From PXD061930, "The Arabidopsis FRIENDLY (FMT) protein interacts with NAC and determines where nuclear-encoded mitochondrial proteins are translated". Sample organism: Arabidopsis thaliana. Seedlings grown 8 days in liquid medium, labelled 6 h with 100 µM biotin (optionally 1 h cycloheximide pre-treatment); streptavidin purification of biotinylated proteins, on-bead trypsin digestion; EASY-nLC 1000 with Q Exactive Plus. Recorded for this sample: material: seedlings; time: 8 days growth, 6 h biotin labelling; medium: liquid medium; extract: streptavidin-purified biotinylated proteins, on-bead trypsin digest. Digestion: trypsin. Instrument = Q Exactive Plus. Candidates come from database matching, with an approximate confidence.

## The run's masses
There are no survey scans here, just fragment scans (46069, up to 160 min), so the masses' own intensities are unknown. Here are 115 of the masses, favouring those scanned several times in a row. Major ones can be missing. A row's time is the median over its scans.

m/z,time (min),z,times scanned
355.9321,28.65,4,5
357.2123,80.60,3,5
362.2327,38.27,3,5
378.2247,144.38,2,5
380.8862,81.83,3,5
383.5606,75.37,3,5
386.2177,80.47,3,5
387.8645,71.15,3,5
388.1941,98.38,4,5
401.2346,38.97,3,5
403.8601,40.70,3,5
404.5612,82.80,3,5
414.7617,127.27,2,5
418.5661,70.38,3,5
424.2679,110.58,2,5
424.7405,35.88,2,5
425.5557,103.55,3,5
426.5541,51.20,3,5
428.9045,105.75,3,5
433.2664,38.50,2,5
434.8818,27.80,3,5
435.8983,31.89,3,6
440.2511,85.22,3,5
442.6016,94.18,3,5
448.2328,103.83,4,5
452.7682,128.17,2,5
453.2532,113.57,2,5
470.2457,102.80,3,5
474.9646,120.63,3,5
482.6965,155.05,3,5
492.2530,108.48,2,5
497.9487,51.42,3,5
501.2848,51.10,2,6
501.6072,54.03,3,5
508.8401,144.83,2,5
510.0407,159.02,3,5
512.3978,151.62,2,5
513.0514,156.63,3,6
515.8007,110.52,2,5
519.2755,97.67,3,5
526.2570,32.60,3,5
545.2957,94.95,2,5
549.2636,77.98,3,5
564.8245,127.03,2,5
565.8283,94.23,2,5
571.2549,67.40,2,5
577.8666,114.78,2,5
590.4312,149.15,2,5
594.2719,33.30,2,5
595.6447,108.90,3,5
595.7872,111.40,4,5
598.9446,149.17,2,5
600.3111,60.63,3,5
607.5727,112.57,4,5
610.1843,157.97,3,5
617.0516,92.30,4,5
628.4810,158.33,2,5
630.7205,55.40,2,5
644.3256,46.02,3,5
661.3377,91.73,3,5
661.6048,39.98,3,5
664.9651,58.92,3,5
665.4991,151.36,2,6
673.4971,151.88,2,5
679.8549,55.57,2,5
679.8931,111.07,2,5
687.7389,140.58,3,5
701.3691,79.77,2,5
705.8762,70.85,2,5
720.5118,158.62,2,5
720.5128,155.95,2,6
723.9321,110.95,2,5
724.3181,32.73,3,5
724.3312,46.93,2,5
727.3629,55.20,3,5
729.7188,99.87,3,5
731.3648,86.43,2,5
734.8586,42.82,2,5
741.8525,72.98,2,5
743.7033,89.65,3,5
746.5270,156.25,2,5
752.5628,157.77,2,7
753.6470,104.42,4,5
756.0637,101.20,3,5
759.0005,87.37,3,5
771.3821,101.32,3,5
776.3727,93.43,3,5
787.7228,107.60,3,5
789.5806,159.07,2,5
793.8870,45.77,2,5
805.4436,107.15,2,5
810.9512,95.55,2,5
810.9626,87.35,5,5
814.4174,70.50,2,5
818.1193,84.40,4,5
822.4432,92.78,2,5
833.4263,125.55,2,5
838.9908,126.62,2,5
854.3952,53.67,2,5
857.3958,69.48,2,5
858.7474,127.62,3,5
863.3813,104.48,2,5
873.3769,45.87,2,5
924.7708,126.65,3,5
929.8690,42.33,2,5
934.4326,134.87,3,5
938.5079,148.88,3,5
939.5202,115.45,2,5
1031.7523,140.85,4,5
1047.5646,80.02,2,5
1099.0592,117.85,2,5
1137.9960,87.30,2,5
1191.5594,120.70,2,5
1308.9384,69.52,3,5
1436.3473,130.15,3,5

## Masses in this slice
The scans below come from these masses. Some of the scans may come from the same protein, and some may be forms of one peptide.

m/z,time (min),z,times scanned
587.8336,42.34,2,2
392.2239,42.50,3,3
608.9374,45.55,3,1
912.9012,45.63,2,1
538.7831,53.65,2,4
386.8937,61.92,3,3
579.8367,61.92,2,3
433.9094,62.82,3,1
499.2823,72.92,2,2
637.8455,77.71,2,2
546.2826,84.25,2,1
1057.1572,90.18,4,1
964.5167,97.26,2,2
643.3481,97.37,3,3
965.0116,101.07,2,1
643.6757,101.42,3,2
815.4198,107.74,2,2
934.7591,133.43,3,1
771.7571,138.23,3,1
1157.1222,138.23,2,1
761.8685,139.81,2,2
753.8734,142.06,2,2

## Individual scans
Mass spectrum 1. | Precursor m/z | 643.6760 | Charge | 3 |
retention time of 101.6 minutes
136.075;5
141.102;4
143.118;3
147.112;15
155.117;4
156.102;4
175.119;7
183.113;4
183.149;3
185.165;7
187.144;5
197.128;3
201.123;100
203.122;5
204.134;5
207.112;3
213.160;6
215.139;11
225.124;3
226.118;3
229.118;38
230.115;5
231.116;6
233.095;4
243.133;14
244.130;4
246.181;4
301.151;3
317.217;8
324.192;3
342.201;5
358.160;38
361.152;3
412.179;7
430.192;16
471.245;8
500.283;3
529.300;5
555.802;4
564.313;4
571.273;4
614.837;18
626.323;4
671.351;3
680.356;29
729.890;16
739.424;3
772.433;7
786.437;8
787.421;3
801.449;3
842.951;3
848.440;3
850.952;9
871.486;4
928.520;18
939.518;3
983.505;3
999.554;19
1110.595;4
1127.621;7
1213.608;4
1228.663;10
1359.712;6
ID: DIELVMTQAGVSRPN[+0.9840]AVK (prob. 98%)
Protein: Nascent polypeptide-associated complex subunit alpha-like protein 1 (At3g12390, Q9LHG9)
Peak assignments: 147.112 (y1), 185.165 (int. LV-CO), 201.123 (a2), 203.122 (int. VM-CO), 213.160 (int. LV), 215.139 (int. IE-CO), 225.124 (int. IE-H2O), 226.118 (int. GVS-H2O), 229.118 (b2), 230.115 (int. TQ), 231.116 (int. VM), 233.095 (int. MT), 243.133 (int. IE), 244.130 (int. GVS), 246.181 (y2), 301.151 (int. TQA), 317.217 (y3), 324.192 (int. ELV-H2O), 342.201 (int. ELV), 358.160 (b3), 361.152 (int. MTQ), 471.245 (b4), 500.283 (y10^2), 529.300 (y5), 555.802 (y11-NH3^2), 564.313 (y11^2), 614.837 (y12^2), 671.351 (y13-H2O^2), 680.356 (y13^2), 729.890 (y14^2), 772.433 (y7), 786.437 (y15^2), 850.952 (y16^2), 928.520 (y9), 999.554 (y10), 1110.595 (y11-NH3), 1127.621 (y11), 1228.663 (y12), 1359.712 (y13)

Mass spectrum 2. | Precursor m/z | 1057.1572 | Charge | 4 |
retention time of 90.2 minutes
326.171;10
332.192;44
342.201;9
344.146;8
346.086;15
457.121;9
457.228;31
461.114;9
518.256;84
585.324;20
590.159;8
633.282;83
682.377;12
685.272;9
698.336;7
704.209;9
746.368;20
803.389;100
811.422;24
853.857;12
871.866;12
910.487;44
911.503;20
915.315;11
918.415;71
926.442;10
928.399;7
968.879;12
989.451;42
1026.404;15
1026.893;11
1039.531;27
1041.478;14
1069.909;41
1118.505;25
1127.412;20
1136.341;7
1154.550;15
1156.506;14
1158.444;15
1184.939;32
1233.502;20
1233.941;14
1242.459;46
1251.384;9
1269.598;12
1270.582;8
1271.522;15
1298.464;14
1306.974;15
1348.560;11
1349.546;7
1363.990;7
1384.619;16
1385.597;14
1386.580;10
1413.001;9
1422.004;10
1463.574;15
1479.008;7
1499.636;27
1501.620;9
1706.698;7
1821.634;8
ID: IDLDKPEVEDDDDNEDDDSDDDDKDDDEADGLDGEAGGK (prob. 99%)
Protein: Nascent polypeptide-associated complex subunit alpha-like protein 1 (At3g12390, Q9LHG9)
Peak assignments: 326.171 (int. PEV), 332.192 (y4), 342.201 (b3), 344.146 (int. DLD), 346.086 (int. DDD), 457.228 (b4), 461.114 (int. DDDD), 518.256 (y6), 585.324 (b5), 633.282 (y7), 682.377 (b6), 746.368 (y8), 803.389 (y9), 811.422 (b7), 853.857 (y17^2), 871.866 (b15^2), 910.487 (b8), 918.415 (y10), 968.879 (y19^2), 989.451 (y11), 1026.404 (y20^2), 1039.531 (b9), 1069.909 (y21^2), 1118.505 (y12), 1127.412 (y22^2), 1154.550 (b10), 1184.939 (y23^2), 1233.941 (y24-NH3^2), 1242.459 (y24^2), 1269.598 (b11), 1298.464 (y25-NH3^2), 1306.974 (y25^2), 1348.560 (y14), 1363.990 (y26^2), 1384.619 (b12), 1413.001 (y27-NH3^2), 1463.574 (y15), 1479.008 (y28^2), 1499.636 (b13), 1706.698 (y17)

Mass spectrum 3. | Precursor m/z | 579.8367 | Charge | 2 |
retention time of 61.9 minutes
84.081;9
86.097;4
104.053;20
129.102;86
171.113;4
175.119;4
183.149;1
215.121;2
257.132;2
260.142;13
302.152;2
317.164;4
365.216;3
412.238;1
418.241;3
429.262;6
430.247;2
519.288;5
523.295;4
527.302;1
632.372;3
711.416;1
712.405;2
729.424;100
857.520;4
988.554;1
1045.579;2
ID: LGMKPITGVSR (prob. 99%)
Protein: Nascent polypeptide-associated complex subunit alpha-like protein 1 (At3g12390, Q9LHG9) (or a close relative)
Peak assignments: 84.081 (imm. K-NH3), 86.097 (imm. L/I), 104.053 (imm. M), 171.113 (b2), 175.119 (y1), 260.142 (int. MK), 302.152 (b3), 317.164 (int. GMK), 365.216 (y7^2), 412.238 (b4-H2O), 418.241 (y4), 429.262 (y8^2), 430.247 (b4), 519.288 (y5), 523.295 (y10^2), 527.302 (b5), 632.372 (y6), 711.416 (y7-H2O), 712.405 (y7-NH3), 729.424 (y7), 857.520 (y8), 988.554 (y9), 1045.579 (y10)

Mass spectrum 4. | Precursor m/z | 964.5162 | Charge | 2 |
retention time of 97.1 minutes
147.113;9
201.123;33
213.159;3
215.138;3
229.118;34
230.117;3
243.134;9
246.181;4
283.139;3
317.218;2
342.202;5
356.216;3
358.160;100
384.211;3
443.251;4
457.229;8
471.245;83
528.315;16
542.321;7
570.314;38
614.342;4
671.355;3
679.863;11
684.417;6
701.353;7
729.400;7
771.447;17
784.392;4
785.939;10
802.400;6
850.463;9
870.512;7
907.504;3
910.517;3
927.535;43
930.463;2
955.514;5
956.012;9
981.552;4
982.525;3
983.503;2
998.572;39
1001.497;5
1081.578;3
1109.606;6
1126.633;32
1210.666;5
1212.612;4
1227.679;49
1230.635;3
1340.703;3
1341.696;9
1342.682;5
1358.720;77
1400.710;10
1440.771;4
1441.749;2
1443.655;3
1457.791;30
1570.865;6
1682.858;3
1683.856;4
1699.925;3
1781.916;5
Relative to scan 1, this peptide measures about 0.99 Da lighter. Recurring here: that scan's b2, b3, b4, y1, y2 and y3. Moved by the same mass: that scan's y5 to 528.315, y7 to 771.447, y9 to 927.535, y10 to 998.572, y11 to 1126.633.
ID: DIELVMTQAGVSRPNAVK (prob. 99%)
Protein: Nascent polypeptide-associated complex subunit alpha-like protein 1 (At3g12390, Q9LHG9)
Peak assignments: 147.113 (y1), 201.123 (a2), 213.159 (int. LV), 215.138 (int. IE-CO), 229.118 (b2), 243.134 (int. IE), 246.181 (y2), 283.139 (int. PNA), 317.218 (y3), 342.202 (int. ELV), 356.216 (int. IEL), 358.160 (b3), 443.251 (a4), 471.245 (b4), 528.315 (y5), 542.321 (a5), 570.314 (b5), 614.342 (y12^2), 671.355 (y13-NH3^2), 679.863 (y13^2), 684.417 (y6), 701.353 (b6), 729.400 (y14^2), 771.447 (y7), 784.392 (b7-H2O), 785.939 (y15^2), 802.400 (b7), 850.463 (y16^2), 870.512 (y8), 910.517 (y9-NH3), 927.535 (y9), 930.463 (b8), 955.514 (prec-H2O^2), 956.012 (prec-NH3^2), 981.552 (y10-NH3), 998.572 (y10), 1001.497 (b9), 1109.606 (y11-NH3), 1126.633 (y11), 1227.679 (y12), 1340.703 (y13-H2O), 1341.696 (y13-NH3), 1358.720 (y13), 1400.710 (b13), 1440.771 (y14-NH3), 1457.791 (y14), 1570.865 (y15), 1682.858 (b16), 1683.856 (b16+i), 1699.925 (y16), 1781.916 (b17)

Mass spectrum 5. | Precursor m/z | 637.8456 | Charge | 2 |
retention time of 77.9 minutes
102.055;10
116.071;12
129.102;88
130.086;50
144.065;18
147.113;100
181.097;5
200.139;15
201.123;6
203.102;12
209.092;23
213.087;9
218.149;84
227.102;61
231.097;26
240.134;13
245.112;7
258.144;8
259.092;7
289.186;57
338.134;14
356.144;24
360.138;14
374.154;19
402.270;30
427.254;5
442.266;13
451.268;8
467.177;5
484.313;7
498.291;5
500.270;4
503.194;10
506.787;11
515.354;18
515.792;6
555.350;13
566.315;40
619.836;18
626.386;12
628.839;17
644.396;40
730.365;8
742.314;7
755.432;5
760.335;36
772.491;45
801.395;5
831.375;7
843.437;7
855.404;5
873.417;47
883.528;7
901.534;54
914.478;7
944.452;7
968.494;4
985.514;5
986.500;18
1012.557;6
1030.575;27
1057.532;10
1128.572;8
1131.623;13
ID: [+42.0106]-TTEEKEILAAK (prob. 99%)
Protein: Nascent polypeptide-associated complex subunit alpha-like protein 1 (At3g12390, Q9LHG9)
Peak assignments: 102.055 (imm. E), 116.071 (a1), 129.102 (y1-H2O), 130.086 (y1-NH3), 144.065 (b1), 147.113 (y1), 200.139 (y2-H2O), 201.123 (y2-NH3), 203.102 (int. TE-CO), 213.087 (int. TE-H2O), 218.149 (y2), 227.102 (b2-H2O), 231.097 (int. TE), 240.134 (int. EK-H2O), 245.112 (b2), 258.144 (int. EK), 259.092 (int. EE), 289.186 (y3), 356.144 (b3-H2O), 360.138 (int. TEE), 374.154 (b3), 402.270 (y4), 427.254 (int. EILA), 442.266 (y8-H2O^2), 451.268 (y8^2), 484.313 (int. KEIL), 500.270 (int. EKEI), 503.194 (b4), 506.787 (y9-H2O^2), 515.354 (y5), 515.792 (y9^2), 566.315 (y10^2), 626.386 (y6-H2O), 628.839 (prec-H2O^2), 644.396 (y6), 760.335 (b6), 772.491 (y7), 855.404 (b7-H2O), 873.417 (b7), 883.528 (y8-H2O), 901.534 (y8), 968.494 (b8-H2O), 986.500 (b8), 1012.557 (y9-H2O), 1030.575 (y9), 1057.532 (b9), 1128.572 (b10), 1131.623 (y10)

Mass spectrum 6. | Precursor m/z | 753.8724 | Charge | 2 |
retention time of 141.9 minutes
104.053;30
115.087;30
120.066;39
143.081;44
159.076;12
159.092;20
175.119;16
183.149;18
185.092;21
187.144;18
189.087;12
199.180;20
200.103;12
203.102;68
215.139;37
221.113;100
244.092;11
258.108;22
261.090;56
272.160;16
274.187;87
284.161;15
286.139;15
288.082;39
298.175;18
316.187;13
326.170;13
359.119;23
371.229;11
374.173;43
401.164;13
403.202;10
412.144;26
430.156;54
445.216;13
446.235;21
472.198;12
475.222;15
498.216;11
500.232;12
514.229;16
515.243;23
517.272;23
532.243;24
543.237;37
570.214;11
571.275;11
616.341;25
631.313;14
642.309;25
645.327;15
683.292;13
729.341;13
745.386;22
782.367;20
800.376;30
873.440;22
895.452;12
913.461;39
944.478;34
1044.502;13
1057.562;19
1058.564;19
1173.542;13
ID: AADGDIVSAIMELTT (prob. 99%)
Protein: Nascent polypeptide-associated complex subunit alpha-like protein 1 (At3g12390, Q9LHG9)
Peak assignments: 104.053 (imm. M), 115.087 (a2), 120.066 (y1), 143.081 (b2), 159.076 (int. SA), 187.144 (int. LT-CO), 203.102 (y2-H2O), 215.139 (int. LT), 221.113 (y2), 244.092 (int. ADG), 258.108 (b3), 261.090 (int. ME), 272.160 (int. SAI), 286.139 (int. GDI), 288.082 (int. DGD), 316.187 (y3-H2O), 359.119 (int. ADGD), 371.229 (int. IVSA), 374.173 (int. IME), 401.164 (int. DGDI), 403.202 (int. SAIM), 412.144 (b5-H2O), 430.156 (b5), 475.222 (int. MELT), 515.243 (a6), 543.237 (b6), 642.309 (b7), 729.341 (b8), 782.367 (b9-H2O), 800.376 (b9), 895.452 (b10-H2O), 913.461 (b10), 1044.502 (b11), 1173.542 (b12)
Another precursor seems to contribute: STLTDSLVAAAGIIAQEVAGDVR (3+), giving 175.119 (y1), 189.087 (b2), 274.187 (y2), 446.235 (y4), 517.272 (y5), 616.341 (y6), 745.386 (y7), 873.440 (y8), 944.478 (y9), 1057.562 (y10)

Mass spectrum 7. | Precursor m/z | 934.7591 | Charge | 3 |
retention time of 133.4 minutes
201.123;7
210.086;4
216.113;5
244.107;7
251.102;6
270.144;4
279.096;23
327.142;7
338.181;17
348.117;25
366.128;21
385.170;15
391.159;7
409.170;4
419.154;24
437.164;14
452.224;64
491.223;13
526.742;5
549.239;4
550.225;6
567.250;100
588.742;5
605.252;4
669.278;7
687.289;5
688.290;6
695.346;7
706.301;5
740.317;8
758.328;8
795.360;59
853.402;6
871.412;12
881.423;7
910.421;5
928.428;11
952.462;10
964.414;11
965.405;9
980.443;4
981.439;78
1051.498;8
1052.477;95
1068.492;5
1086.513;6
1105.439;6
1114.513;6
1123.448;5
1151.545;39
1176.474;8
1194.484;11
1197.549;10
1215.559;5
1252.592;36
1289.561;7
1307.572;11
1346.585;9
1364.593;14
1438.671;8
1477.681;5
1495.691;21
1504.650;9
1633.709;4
ID: no reliable match

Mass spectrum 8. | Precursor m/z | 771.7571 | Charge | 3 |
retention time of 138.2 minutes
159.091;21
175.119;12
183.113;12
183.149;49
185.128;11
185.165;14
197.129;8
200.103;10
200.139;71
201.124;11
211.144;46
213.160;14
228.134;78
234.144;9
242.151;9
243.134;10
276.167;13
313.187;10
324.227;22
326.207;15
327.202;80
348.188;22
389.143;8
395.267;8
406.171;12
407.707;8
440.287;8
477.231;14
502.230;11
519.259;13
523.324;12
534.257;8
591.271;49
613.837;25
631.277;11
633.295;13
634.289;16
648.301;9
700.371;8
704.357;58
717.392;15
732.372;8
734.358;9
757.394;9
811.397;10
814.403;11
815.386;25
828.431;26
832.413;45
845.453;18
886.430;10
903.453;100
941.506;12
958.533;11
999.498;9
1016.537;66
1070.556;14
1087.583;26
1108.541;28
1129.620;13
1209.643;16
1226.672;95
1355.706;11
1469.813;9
ID: NLVLNYGALEPLLAQLNENSK (prob. 99%)
Protein: Importin subunit alpha-4 (IMPA4, O80480)
Peak assignments: 183.149 (int. PL-CO), 185.128 (int. AL), 185.165 (int. LV-CO), 200.103 (int. AQ), 200.139 (a2), 211.144 (int. PL), 213.160 (int. LV), 228.134 (b2), 234.144 (y2), 242.151 (int. QL), 243.134 (int. LE), 313.187 (int. LAQ), 324.227 (int. PLL), 327.202 (b3), 348.188 (y3), 395.267 (int. PLLA), 406.171 (int. NYGA), 407.707 (y7-H2O^2), 440.287 (b4), 477.231 (y4), 523.324 (int. PLLAQ), 591.271 (y5), 613.837 (y11^2), 700.371 (b6-NH3), 704.357 (y6), 717.392 (b6), 757.394 (b7-NH3), 814.403 (y7-H2O), 815.386 (y7-NH3), 828.431 (b8-NH3), 832.413 (y7), 845.453 (b8), 886.430 (y8-NH3), 903.453 (y8), 941.506 (b9-NH3), 958.533 (b9), 1016.537 (y9), 1070.556 (b10-NH3), 1087.583 (b10), 1129.620 (y10), 1209.643 (y11-NH3), 1226.672 (y11), 1355.706 (y12)

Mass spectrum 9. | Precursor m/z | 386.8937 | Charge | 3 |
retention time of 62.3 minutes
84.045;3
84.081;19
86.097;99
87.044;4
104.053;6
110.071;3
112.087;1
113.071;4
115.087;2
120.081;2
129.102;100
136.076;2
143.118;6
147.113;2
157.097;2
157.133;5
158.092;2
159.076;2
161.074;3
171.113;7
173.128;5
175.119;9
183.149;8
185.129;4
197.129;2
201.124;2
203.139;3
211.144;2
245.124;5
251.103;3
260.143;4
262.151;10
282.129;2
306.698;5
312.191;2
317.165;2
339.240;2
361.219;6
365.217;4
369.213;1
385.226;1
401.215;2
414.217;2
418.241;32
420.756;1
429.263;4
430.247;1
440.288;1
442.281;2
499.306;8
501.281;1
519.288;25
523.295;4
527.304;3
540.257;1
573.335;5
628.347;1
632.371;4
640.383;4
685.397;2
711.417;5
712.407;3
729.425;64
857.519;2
Same neutral mass as scan 3, in a different charge state and at about the same time. Shared peaks include that scan's y4, y5, y6, y7, y7^2, y8, y8^2 and y10^2.
ID: LGMKPITGVSR (prob. 99%)
Protein: Nascent polypeptide-associated complex subunit alpha-like protein 1 (At3g12390, Q9LHG9) (or a close relative)
Peak assignments: 84.081 (imm. K-NH3), 86.097 (imm. L/I), 104.053 (imm. M), 112.087 (imm. R-NH3), 129.102 (int. GV-CO), 143.118 (a2), 157.097 (int. GV), 158.092 (y1-NH3), 159.076 (int. TG), 171.113 (b2), 175.119 (y1), 183.149 (int. PI-CO), 211.144 (int. PI), 245.124 (y2-NH3), 260.143 (int. MK), 262.151 (y2), 312.191 (int. PIT), 317.165 (int. GMK), 339.240 (int. KPI), 361.219 (y3), 365.217 (y7^2), 369.213 (int. PITG), 401.215 (y4-NH3), 414.217 (int. GMKP), 418.241 (y4), 429.263 (y8^2), 430.247 (b4), 440.288 (int. KPIT), 499.306 (a5), 501.281 (y5-H2O), 519.288 (y5), 523.295 (y10^2), 527.304 (b5), 632.371 (y6), 640.383 (b6), 711.417 (y7-H2O), 729.425 (y7), 857.519 (y8)

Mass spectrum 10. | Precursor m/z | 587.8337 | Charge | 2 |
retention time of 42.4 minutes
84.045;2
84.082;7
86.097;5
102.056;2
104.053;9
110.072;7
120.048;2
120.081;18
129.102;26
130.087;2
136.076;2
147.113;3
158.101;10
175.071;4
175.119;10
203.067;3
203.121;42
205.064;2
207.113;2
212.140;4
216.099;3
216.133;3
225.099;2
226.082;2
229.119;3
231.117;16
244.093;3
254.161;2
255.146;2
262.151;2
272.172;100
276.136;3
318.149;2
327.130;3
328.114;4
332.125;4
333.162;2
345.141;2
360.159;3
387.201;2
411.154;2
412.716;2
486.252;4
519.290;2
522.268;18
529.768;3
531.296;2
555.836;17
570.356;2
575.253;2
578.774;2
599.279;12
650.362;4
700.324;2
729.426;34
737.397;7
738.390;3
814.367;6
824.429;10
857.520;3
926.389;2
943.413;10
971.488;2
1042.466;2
Against scan 9, this peptide measures about 15.99 Da heavier. The peaks in common include scan 9's y1, y2, y5, y7 and y8. Moved by the same mass, divided by the ion's charge: scan 9's y10^2 to 531.296.
ID: LGM[+15.9949]KPITGVSR (prob. 90%)
Protein: Nascent polypeptide-associated complex subunit alpha-like protein 1 (At3g12390, Q9LHG9) (or a close relative)
Peak assignments: 84.082 (imm. K-NH3), 86.097 (imm. L/I), 104.053 (imm. M), 175.119 (y1), 262.151 (y2), 318.149 (b3), 519.290 (y5), 531.296 (y10^2), 555.836 (prec-CH4SO^2), 729.426 (y7), 857.520 (y8)
Another precursor seems to contribute: DSFSSKPYSR (2+), giving 203.067 (b2), 522.268 (y4), 650.362 (y5), 737.397 (y6), 824.429 (y7)

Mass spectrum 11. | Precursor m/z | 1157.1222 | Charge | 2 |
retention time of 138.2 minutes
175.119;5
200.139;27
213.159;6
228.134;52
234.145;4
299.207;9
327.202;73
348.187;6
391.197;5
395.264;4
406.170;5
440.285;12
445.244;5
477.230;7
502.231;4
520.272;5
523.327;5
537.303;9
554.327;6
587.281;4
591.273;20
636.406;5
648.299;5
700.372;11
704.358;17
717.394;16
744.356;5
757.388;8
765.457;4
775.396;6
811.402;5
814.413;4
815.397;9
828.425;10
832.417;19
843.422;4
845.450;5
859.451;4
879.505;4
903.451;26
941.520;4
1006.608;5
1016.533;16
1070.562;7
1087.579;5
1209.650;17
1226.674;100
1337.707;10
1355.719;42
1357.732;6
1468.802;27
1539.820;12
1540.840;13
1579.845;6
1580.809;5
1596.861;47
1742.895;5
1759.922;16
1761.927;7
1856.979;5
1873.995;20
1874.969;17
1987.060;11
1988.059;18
The same neutral mass as scan 8, at another charge and at about the same time. Recurring here: scan 8's y4, y5, y6, y7, y8, y9, y11 and y12.
ID: NLVLNYGALEPLLAQLNENSK (prob. 99%)
Protein: Importin subunit alpha-4 (IMPA4, O80480)
Peak assignments: 200.139 (a2), 213.159 (int. LV), 228.134 (b2), 234.145 (y2), 299.207 (a3), 327.202 (b3), 348.187 (y3), 391.197 (int. LNY), 395.264 (int. PLLA), 406.170 (int. NYGA), 440.285 (b4), 477.230 (y4), 523.327 (int. PLLAQ), 537.303 (b5-NH3), 554.327 (b5), 591.273 (y5), 636.406 (int. PLLAQL), 700.372 (b6-NH3), 704.358 (y6), 717.394 (b6), 757.388 (b7-NH3), 814.413 (y7-H2O), 815.397 (y7-NH3), 828.425 (b8-NH3), 832.417 (y7), 845.450 (b8), 903.451 (y8), 1016.533 (y9), 1070.562 (b10-NH3), 1087.579 (b10), 1209.650 (y11-NH3), 1226.674 (y11), 1337.707 (y12-H2O), 1355.719 (y12), 1468.802 (y13), 1579.845 (y15-NH3), 1596.861 (y15), 1742.895 (y16-NH3), 1759.922 (y16), 1987.060 (y18), 1988.059 (y18+i)

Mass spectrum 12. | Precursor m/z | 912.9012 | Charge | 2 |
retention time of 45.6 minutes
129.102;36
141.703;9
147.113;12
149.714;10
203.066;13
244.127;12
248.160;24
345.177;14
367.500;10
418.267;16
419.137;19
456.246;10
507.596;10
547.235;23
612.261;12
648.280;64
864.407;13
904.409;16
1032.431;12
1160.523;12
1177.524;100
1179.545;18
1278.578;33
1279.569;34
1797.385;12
ID: SDTDKTPDTDESDGLTK (prob. 99%)
Protein: 40S ribosomal protein S27 (At5g47940, Q9FGV5)
Peak assignments: 129.102 (y1-H2O), 147.113 (y1), 203.066 (b2), 244.127 (int. DK), 248.160 (y2), 345.177 (int. TDK), 418.267 (y4), 419.137 (b4), 547.235 (b5), 648.280 (b6), 864.407 (y8), 1177.524 (y11), 1278.578 (y12)

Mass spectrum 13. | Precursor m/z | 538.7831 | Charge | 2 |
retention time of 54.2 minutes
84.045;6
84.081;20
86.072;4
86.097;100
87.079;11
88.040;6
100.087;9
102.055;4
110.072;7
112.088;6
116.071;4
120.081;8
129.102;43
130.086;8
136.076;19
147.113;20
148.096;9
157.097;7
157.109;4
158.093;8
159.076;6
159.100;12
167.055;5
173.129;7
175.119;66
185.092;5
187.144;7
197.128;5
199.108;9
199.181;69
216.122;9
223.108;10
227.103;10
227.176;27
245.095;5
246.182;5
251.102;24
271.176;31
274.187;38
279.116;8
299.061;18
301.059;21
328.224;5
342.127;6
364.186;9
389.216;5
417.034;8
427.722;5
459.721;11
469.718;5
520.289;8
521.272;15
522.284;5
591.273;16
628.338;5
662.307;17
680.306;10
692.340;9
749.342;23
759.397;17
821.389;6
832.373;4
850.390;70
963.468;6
ID: LLTSASDDVR (prob. 99%)
Protein: Importin subunit alpha-4 (IMPA4, O80480)
Peak assignments: 86.097 (imm. L/I), 88.040 (imm. D), 112.088 (imm. R-NH3), 157.109 (y1-H2O), 158.093 (y1-NH3), 159.076 (int. SA), 175.119 (y1), 199.181 (a2), 227.176 (b2), 274.187 (y2), 328.224 (b3), 389.216 (y3), 591.273 (y5), 662.307 (y6), 749.342 (y7), 832.373 (y8-H2O), 850.390 (y8), 963.468 (y9)

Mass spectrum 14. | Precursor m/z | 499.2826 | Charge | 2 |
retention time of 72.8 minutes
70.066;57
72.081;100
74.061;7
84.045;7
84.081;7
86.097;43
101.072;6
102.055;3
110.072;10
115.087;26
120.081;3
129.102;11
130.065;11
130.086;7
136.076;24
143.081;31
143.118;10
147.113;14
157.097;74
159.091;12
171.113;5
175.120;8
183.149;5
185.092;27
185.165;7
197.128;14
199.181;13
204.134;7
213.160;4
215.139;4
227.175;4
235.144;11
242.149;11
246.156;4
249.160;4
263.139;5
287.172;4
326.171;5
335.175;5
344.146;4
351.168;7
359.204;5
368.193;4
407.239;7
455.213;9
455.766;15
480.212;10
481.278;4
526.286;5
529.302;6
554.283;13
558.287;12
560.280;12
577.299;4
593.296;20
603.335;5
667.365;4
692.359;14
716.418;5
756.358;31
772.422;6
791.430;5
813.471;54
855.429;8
ID: SPPIDEVIK (prob. 99%)
Protein: Importin subunit alpha-4 (IMPA4, O80480)
Peak assignments: 70.066 (imm. P), 72.081 (imm. V), 84.045 (imm. E-H2O), 84.081 (imm. K-NH3), 86.097 (imm. L/I), 102.055 (imm. E), 129.102 (y1-H2O), 130.086 (y1-NH3), 147.113 (y1), 157.097 (a2), 185.092 (b2), 185.165 (int. VI-CO), 213.160 (int. VI), 326.171 (int. PID), 344.146 (int. DEV), 407.239 (y7^2), 455.213 (int. PIDE), 455.766 (y8^2), 554.283 (int. PIDEV), 603.335 (y5), 667.365 (int. PIDEVI), 716.418 (y6), 813.471 (y7)

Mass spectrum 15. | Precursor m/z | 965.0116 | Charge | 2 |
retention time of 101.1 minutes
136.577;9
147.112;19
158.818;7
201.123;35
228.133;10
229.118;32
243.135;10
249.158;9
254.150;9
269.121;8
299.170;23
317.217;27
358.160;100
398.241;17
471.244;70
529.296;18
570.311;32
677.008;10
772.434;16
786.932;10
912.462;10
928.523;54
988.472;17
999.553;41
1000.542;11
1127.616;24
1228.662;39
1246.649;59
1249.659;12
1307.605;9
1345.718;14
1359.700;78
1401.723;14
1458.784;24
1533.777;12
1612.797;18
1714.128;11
Same neutral mass as scan 1, in a different charge state. The peaks in common include that scan's y3, y5, y7, y9, y10, y11, y12 and y13.
ID: DIELVMTQAGVSRPN[+0.9840]AVK (prob. 99%)
Protein: Nascent polypeptide-associated complex subunit alpha-like protein 1 (At3g12390, Q9LHG9)
Peak assignments: 147.112 (y1), 201.123 (a2), 228.133 (int. AGV), 229.118 (b2), 243.135 (int. IE), 317.217 (y3), 358.160 (b3), 471.244 (b4), 529.296 (y5), 570.311 (b5), 772.434 (y7), 928.523 (y9), 999.553 (y10), 1127.616 (y11), 1228.662 (y12), 1359.700 (y13), 1458.784 (y14), 1612.797 (b15)

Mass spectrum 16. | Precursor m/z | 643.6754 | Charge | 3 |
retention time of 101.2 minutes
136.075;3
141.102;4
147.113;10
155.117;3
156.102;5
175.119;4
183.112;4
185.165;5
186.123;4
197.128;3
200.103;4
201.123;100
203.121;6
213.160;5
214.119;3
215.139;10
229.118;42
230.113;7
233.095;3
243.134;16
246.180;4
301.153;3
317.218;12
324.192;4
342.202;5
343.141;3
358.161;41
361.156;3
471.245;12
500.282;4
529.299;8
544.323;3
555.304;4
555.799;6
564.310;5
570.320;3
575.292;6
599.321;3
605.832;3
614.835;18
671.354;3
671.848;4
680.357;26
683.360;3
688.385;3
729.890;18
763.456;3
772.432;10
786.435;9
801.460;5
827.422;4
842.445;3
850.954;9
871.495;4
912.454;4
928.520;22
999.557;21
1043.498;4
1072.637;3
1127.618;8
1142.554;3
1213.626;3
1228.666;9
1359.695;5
The same precursor as scan 1 and at about the same time. The peaks in common include that scan's y11^2, y12, y12^2, y13, y13^2, y14^2, y15^2 and y16^2.
ID: DIELVMTQAGVSRPN[+0.9840]AVK (prob. 98%)
Protein: Nascent polypeptide-associated complex subunit alpha-like protein 1 (At3g12390, Q9LHG9)
Peak assignments: 147.113 (y1), 185.165 (int. LV-CO), 200.103 (int. QA), 201.123 (a2), 213.160 (int. LV), 215.139 (int. IE-CO), 229.118 (b2), 230.113 (int. TQ), 233.095 (int. MT), 243.134 (int. IE), 246.180 (y2), 301.153 (int. TQA), 317.218 (y3), 324.192 (int. ELV-H2O), 342.202 (int. ELV), 343.141 (int. MTQ-H2O), 358.161 (b3), 361.156 (int. MTQ), 471.245 (b4), 500.282 (y10^2), 529.299 (y5), 555.304 (y11-H2O^2), 555.799 (y11-NH3^2), 564.310 (y11^2), 605.832 (y12-H2O^2), 614.835 (y12^2), 671.354 (y13-H2O^2), 671.848 (y13-NH3^2), 680.357 (y13^2), 729.890 (y14^2), 772.432 (y7), 786.435 (y15^2), 842.445 (y16-NH3^2), 850.954 (y16^2), 871.495 (y8), 912.454 (b8-H2O), 928.520 (y9), 999.557 (y10), 1127.618 (y11), 1228.666 (y12), 1359.695 (y13)

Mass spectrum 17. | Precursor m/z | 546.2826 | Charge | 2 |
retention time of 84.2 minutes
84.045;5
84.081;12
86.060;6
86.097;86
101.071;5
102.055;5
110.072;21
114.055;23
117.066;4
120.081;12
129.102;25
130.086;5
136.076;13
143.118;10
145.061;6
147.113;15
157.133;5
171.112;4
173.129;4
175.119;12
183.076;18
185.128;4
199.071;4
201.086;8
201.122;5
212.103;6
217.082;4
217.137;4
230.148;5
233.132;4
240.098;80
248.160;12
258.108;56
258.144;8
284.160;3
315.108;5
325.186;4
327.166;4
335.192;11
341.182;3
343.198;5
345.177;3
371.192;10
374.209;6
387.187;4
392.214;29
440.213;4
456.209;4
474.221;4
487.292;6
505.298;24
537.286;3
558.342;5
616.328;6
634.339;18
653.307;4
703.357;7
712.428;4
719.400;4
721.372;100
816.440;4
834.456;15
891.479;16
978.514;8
ID: [+42.0106]-ASGLSEIGSTK (prob. 99%)
Protein: S-formylglutathione hydrolase (SFGH, Q8LAS8)
Peak assignments: 84.045 (imm. E-H2O), 84.081 (imm. K-NH3), 86.060 (a1), 86.097 (imm. L/I), 102.055 (imm. E), 114.055 (b1), 117.066 (int. SG-CO), 129.102 (y1-H2O), 130.086 (y1-NH3), 143.118 (int. GL-CO), 145.061 (int. SG), 147.113 (y1), 171.112 (int. GL), 173.129 (int. LS-CO), 183.076 (b2-H2O), 199.071 (int. SE-H2O), 201.086 (b2), 201.122 (int. LS), 217.082 (int. SE), 230.148 (y2-H2O), 240.098 (b3-H2O), 248.160 (y2), 258.108 (b3), 258.144 (int. SGL), 335.192 (y3), 343.198 (a4), 345.177 (int. SGLS), 371.192 (b4), 387.187 (int. GLSE), 392.214 (y4), 440.213 (b5-H2O), 487.292 (y5-H2O), 505.298 (y5), 616.328 (y6-H2O), 634.339 (y6), 703.357 (y7-H2O), 721.372 (y7), 816.440 (y8-H2O), 834.456 (y8), 891.479 (y9), 978.514 (y10)

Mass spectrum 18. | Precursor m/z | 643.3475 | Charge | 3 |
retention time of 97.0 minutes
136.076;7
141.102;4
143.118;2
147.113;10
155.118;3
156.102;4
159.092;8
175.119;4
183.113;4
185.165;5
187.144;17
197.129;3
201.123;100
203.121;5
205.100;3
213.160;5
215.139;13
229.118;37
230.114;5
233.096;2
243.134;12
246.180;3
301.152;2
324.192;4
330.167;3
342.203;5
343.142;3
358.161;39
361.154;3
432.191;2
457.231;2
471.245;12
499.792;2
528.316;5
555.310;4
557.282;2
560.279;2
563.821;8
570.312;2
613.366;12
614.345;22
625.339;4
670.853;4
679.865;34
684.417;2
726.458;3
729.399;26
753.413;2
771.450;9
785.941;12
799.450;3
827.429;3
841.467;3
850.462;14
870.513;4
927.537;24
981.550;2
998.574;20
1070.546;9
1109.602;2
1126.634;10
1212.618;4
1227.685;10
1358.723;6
Same neutral mass as scan 4, at another charge and at about the same time. Shared peaks include scan 4's y11, y12, y12^2, y13, y13^2, y14^2, y15^2 and y16^2.
ID: DIELVMTQAGVSRPNAVK (prob. 99%)
Protein: Nascent polypeptide-associated complex subunit alpha-like protein 1 (At3g12390, Q9LHG9)
Peak assignments: 147.113 (y1), 185.165 (int. LV-CO), 201.123 (a2), 205.100 (int. MT-CO), 213.160 (int. LV), 215.139 (int. IE-CO), 229.118 (b2), 230.114 (int. TQ), 233.096 (int. MT), 243.134 (int. IE), 246.180 (y2), 301.152 (int. TQA), 324.192 (int. ELV-H2O), 330.167 (a3), 342.203 (int. ELV), 343.142 (int. MTQ-H2O), 358.161 (b3), 361.154 (int. MTQ), 432.191 (int. MTQA), 471.245 (b4), 499.792 (y10^2), 528.316 (y5), 555.310 (y11-NH3^2), 563.821 (y11^2), 570.312 (b5), 614.345 (y12^2), 670.853 (y13-H2O^2), 679.865 (y13^2), 684.417 (y6), 729.399 (y14^2), 771.450 (y7), 785.941 (y15^2), 850.462 (y16^2), 870.513 (y8), 927.537 (y9), 981.550 (y10-NH3), 998.574 (y10), 1109.602 (y11-NH3), 1126.634 (y11), 1227.685 (y12), 1358.723 (y13)

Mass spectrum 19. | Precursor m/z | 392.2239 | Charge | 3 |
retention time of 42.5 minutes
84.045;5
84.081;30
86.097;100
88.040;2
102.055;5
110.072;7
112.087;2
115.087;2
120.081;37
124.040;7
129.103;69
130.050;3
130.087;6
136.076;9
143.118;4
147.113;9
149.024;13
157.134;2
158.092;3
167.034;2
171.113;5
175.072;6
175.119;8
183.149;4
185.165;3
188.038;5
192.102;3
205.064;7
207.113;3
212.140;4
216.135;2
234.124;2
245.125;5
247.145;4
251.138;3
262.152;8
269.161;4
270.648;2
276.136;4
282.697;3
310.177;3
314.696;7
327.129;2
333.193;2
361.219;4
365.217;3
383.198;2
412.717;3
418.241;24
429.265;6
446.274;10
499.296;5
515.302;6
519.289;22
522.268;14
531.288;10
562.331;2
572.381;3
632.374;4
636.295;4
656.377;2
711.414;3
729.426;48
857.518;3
Same neutral mass as scan 10, at another charge and at about the same time. Recurring here: scan 10's y1, y2, y5, y7, y8 and y10^2.
ID: LGM[+15.9949]KPITGVSR (prob. 99%)
Protein: Nascent polypeptide-associated complex subunit alpha-like protein 1 (At3g12390, Q9LHG9) (or a close relative)
Peak assignments: 84.081 (imm. K-NH3), 86.097 (imm. L/I), 112.087 (imm. R-NH3), 143.118 (a2), 158.092 (y1-NH3), 171.113 (b2), 175.119 (y1), 205.064 (int. GM[+15.9949]), 245.125 (y2-NH3), 262.152 (y2), 276.136 (int. M[+15.9949]K), 361.219 (y3), 365.217 (y7^2), 418.241 (y4), 429.265 (y8^2), 499.296 (y10-CH4SO^2), 519.289 (y5), 531.288 (y10^2), 632.374 (y6), 656.377 (b6), 711.414 (y7-H2O), 729.426 (y7), 857.518 (y8)

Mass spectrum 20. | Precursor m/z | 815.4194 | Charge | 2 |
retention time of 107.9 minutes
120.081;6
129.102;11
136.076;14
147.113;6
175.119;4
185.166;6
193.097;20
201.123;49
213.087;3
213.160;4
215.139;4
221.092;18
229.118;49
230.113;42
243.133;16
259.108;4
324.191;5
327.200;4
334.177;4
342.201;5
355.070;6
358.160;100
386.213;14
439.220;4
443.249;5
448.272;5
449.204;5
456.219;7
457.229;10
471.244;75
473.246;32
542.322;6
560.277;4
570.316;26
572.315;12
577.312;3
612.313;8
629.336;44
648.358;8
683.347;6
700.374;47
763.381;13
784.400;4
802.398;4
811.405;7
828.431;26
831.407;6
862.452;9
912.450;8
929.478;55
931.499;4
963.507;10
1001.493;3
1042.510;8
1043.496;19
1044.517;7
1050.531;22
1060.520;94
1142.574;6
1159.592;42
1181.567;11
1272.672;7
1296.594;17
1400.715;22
Against scan 4, the neutral mass is about 298.19 Da lighter. Shared peaks include that scan's b2, b3, b4, b5, b7, b9 and b13. Shifted by that mass: scan 4's y6 to 386.213 (y3 here), y7 to 473.246 (y4 here), y8 to 572.315 (y5 here), y9 to 629.336 (y6 here), y10 to 700.374 (y7 here).
ID: DIELVMTQAGVSRPN (prob. 99%)
Protein: Nascent polypeptide-associated complex subunit alpha-like protein 1 (At3g12390, Q9LHG9)
Peak assignments: 185.166 (int. LV-CO), 201.123 (a2), 213.087 (y2-NH3), 213.160 (int. LV), 215.139 (int. IE-CO), 229.118 (b2), 230.113 (y2), 243.133 (int. IE), 324.191 (int. ELV-H2O), 342.201 (int. ELV), 358.160 (b3), 386.213 (y3), 443.249 (a4), 456.219 (y4-NH3), 471.244 (b4), 473.246 (y4), 570.316 (b5), 572.315 (y5), 612.313 (y6-NH3), 629.336 (y6), 683.347 (b6-H2O), 700.374 (y7), 802.398 (b7), 811.405 (y8-NH3), 828.431 (y8), 912.450 (b8-H2O), 929.478 (y9), 1001.493 (b9), 1042.510 (y10-H2O), 1043.496 (y10-NH3), 1060.520 (y10), 1159.592 (y11), 1272.672 (y12), 1400.715 (b13)

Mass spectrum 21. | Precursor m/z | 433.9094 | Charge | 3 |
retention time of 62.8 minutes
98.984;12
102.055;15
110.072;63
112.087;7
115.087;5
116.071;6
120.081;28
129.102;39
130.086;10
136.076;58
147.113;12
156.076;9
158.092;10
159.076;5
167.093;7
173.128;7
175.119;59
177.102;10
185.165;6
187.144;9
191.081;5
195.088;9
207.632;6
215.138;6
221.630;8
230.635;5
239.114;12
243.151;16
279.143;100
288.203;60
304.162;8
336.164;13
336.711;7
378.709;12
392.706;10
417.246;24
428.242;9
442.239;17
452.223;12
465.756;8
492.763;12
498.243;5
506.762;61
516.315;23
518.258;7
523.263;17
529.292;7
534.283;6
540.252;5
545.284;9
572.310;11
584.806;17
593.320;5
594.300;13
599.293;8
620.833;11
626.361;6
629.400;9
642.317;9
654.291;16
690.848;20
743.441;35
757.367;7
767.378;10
ID: RREDNLVEIR (prob. 99%)
Protein: Importin subunit alpha-4 (IMPA4, O80480) (or a close relative)
Peak assignments: 102.055 (imm. E), 112.087 (imm. R-NH3), 158.092 (y1-NH3), 175.119 (y1), 221.630 (b3^2), 279.143 (b4^2), 288.203 (y2), 336.164 (b5^2), 392.706 (b6^2), 417.246 (y3), 442.239 (b7^2), 506.762 (b8^2), 516.315 (y4), 540.252 (b4-NH3), 572.310 (y9^2), 629.400 (y5), 654.291 (b5-NH3), 743.441 (y6), 767.378 (b6-NH3)

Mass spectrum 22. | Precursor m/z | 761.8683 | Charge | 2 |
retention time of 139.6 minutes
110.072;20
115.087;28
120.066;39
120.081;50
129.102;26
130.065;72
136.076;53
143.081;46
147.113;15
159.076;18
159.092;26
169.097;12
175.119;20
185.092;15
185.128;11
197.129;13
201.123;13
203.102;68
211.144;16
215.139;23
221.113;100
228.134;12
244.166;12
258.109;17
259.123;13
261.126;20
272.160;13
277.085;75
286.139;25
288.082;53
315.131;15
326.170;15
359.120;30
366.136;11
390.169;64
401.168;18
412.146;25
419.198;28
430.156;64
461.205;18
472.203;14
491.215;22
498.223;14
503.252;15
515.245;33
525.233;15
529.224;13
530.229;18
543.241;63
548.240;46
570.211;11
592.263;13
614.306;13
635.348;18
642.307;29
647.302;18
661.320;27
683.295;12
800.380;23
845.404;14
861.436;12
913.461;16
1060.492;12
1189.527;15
Relative to scan 6, the neutral mass is about 15.99 Da heavier. Shared peaks include that scan's b3, b5, b6, b7, b9, b10, y1 and y2. Moved by the same mass: scan 6's b11 to 1060.492, b12 to 1189.527.
ID: AADGDIVSAIM[+15.9949]ELTT (prob. 99%)
Protein: Nascent polypeptide-associated complex subunit alpha-like protein 1 (At3g12390, Q9LHG9)
Peak assignments: 115.087 (a2), 120.066 (y1), 143.081 (b2), 203.102 (y2-H2O), 221.113 (y2), 258.109 (b3), 272.160 (int. SAI), 286.139 (int. GDI), 288.082 (int. DGD), 315.131 (b4), 359.120 (int. ADGD), 390.169 (int. IM[+15.9949]E), 401.168 (int. DGDI), 412.146 (b5-H2O), 419.198 (int. SAIM[+15.9949]), 430.156 (b5), 461.205 (int. AIM[+15.9949]E), 491.215 (int. M[+15.9949]ELT), 503.252 (int. IM[+15.9949]EL), 515.245 (a6), 525.233 (b6-H2O), 543.241 (b6), 592.263 (y5-H2O), 642.307 (b7), 800.380 (b9), 913.461 (b10), 1060.492 (b11), 1189.527 (b12)

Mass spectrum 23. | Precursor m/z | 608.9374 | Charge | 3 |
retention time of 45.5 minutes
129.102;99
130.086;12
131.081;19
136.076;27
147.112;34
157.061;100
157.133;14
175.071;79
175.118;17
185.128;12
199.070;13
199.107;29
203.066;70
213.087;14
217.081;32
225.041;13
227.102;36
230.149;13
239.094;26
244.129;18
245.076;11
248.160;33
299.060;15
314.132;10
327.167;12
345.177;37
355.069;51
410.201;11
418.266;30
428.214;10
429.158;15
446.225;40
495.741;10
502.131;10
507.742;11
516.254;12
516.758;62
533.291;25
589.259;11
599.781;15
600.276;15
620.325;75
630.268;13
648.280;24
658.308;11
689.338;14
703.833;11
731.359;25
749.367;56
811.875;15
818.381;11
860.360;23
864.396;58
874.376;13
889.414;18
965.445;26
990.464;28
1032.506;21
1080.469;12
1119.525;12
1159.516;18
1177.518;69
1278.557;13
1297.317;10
The same neutral mass as scan 12, in a different charge state and at about the same time. Shared peaks include scan 12's b2, b6, y1, y2, y4, y8, y11 and y12.
ID: SDTDKTPDTDESDGLTK (prob. 99%)
Protein: 40S ribosomal protein S27 (At5g47940, Q9FGV5)
Peak assignments: 129.102 (y1-H2O), 130.086 (y1-NH3), 147.112 (y1), 175.071 (a2), 199.070 (int. DT-H2O), 199.107 (int. TP), 203.066 (b2), 213.087 (int. PD), 217.081 (int. DT), 230.149 (y2-H2O), 244.129 (int. DK), 245.076 (int. DE), 248.160 (y2), 314.132 (int. TPD), 327.167 (int. TDK-H2O), 345.177 (int. TDK), 418.266 (y4), 429.158 (int. PDTD), 446.225 (int. TDKT), 533.291 (y5), 589.259 (y11^2), 620.325 (y6), 630.268 (b6-H2O), 648.280 (b6), 703.833 (y13^2), 731.359 (y7-H2O), 749.367 (y7), 811.875 (y15^2), 860.360 (b8), 864.396 (y8), 965.445 (y9), 1080.469 (y10), 1159.516 (y11-H2O), 1177.518 (y11), 1278.557 (y12)

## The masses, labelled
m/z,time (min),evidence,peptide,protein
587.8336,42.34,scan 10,LGM[+15.9949]KPITGVSR,At3g12390 (or a close relative)
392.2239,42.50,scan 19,LGM[+15.9949]KPITGVSR,At3g12390 (or a close relative)
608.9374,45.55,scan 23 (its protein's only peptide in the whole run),SDTDKTPDTDESDGLTK,40S ribosomal protein S27 (Q9FGV5) (rests on one peptide)
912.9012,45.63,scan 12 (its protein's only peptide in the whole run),SDTDKTPDTDESDGLTK,40S ribosomal protein S27 (Q9FGV5) (rests on one peptide)
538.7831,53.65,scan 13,LLTSASDDVR,IMPA4
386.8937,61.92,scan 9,LGMKPITGVSR,At3g12390 (or a close relative)
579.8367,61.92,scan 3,LGMKPITGVSR,At3g12390 (or a close relative)
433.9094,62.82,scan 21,RREDNLVEIR,IMPA4 (or a close relative)
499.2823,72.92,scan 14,SPPIDEVIK,IMPA4
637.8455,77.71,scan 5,[+42.0106]-TTEEKEILAAK,At3g12390
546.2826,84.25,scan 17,[+42.0106]-ASGLSEIGSTK,SFGH
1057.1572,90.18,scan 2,IDLDKPEVEDDDDNEDDDSDDDDKDDDEADGLDGEAGGK,At3g12390
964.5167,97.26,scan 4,DIELVMTQAGVSRPNAVK,At3g12390
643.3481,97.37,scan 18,DIELVMTQAGVSRPNAVK,At3g12390
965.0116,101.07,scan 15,DIELVMTQAGVSRPN[+0.9840]AVK,At3g12390
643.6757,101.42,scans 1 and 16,DIELVMTQAGVSRPN[+0.9840]AVK,At3g12390
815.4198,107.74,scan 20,DIELVMTQAGVSRPN,At3g12390
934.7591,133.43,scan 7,unlabelled,-
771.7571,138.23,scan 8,NLVLNYGALEPLLAQLNENSK,IMPA4
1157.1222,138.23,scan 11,NLVLNYGALEPLLAQLNENSK,IMPA4
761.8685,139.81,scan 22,AADGDIVSAIM[+15.9949]ELTT,At3g12390
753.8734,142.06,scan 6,AADGDIVSAIMELTT,At3g12390

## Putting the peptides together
- Scans 1, 2, 3, 4, 5, 6, 9, 10, 15, 16, 18, 19, 20 and 22: 6 peptides of Nascent polypeptide-associated complex subunit alpha-like protein 1 (At3g12390, Q9LHG9). These scans cover residues 2-12, 18-56, 73-83, 168-185 and 189-203 of its 203 residues. 1 of the peptides could also come from a close relative.
- Scans 8, 11, 13, 14 and 21: 4 peptides of Importin subunit alpha-4 (IMPA4, O80480). These scans cover residues 28-37, 112-120, 173-182 and 201-221 of its 538 residues. 1 of the peptides could also come from a close relative.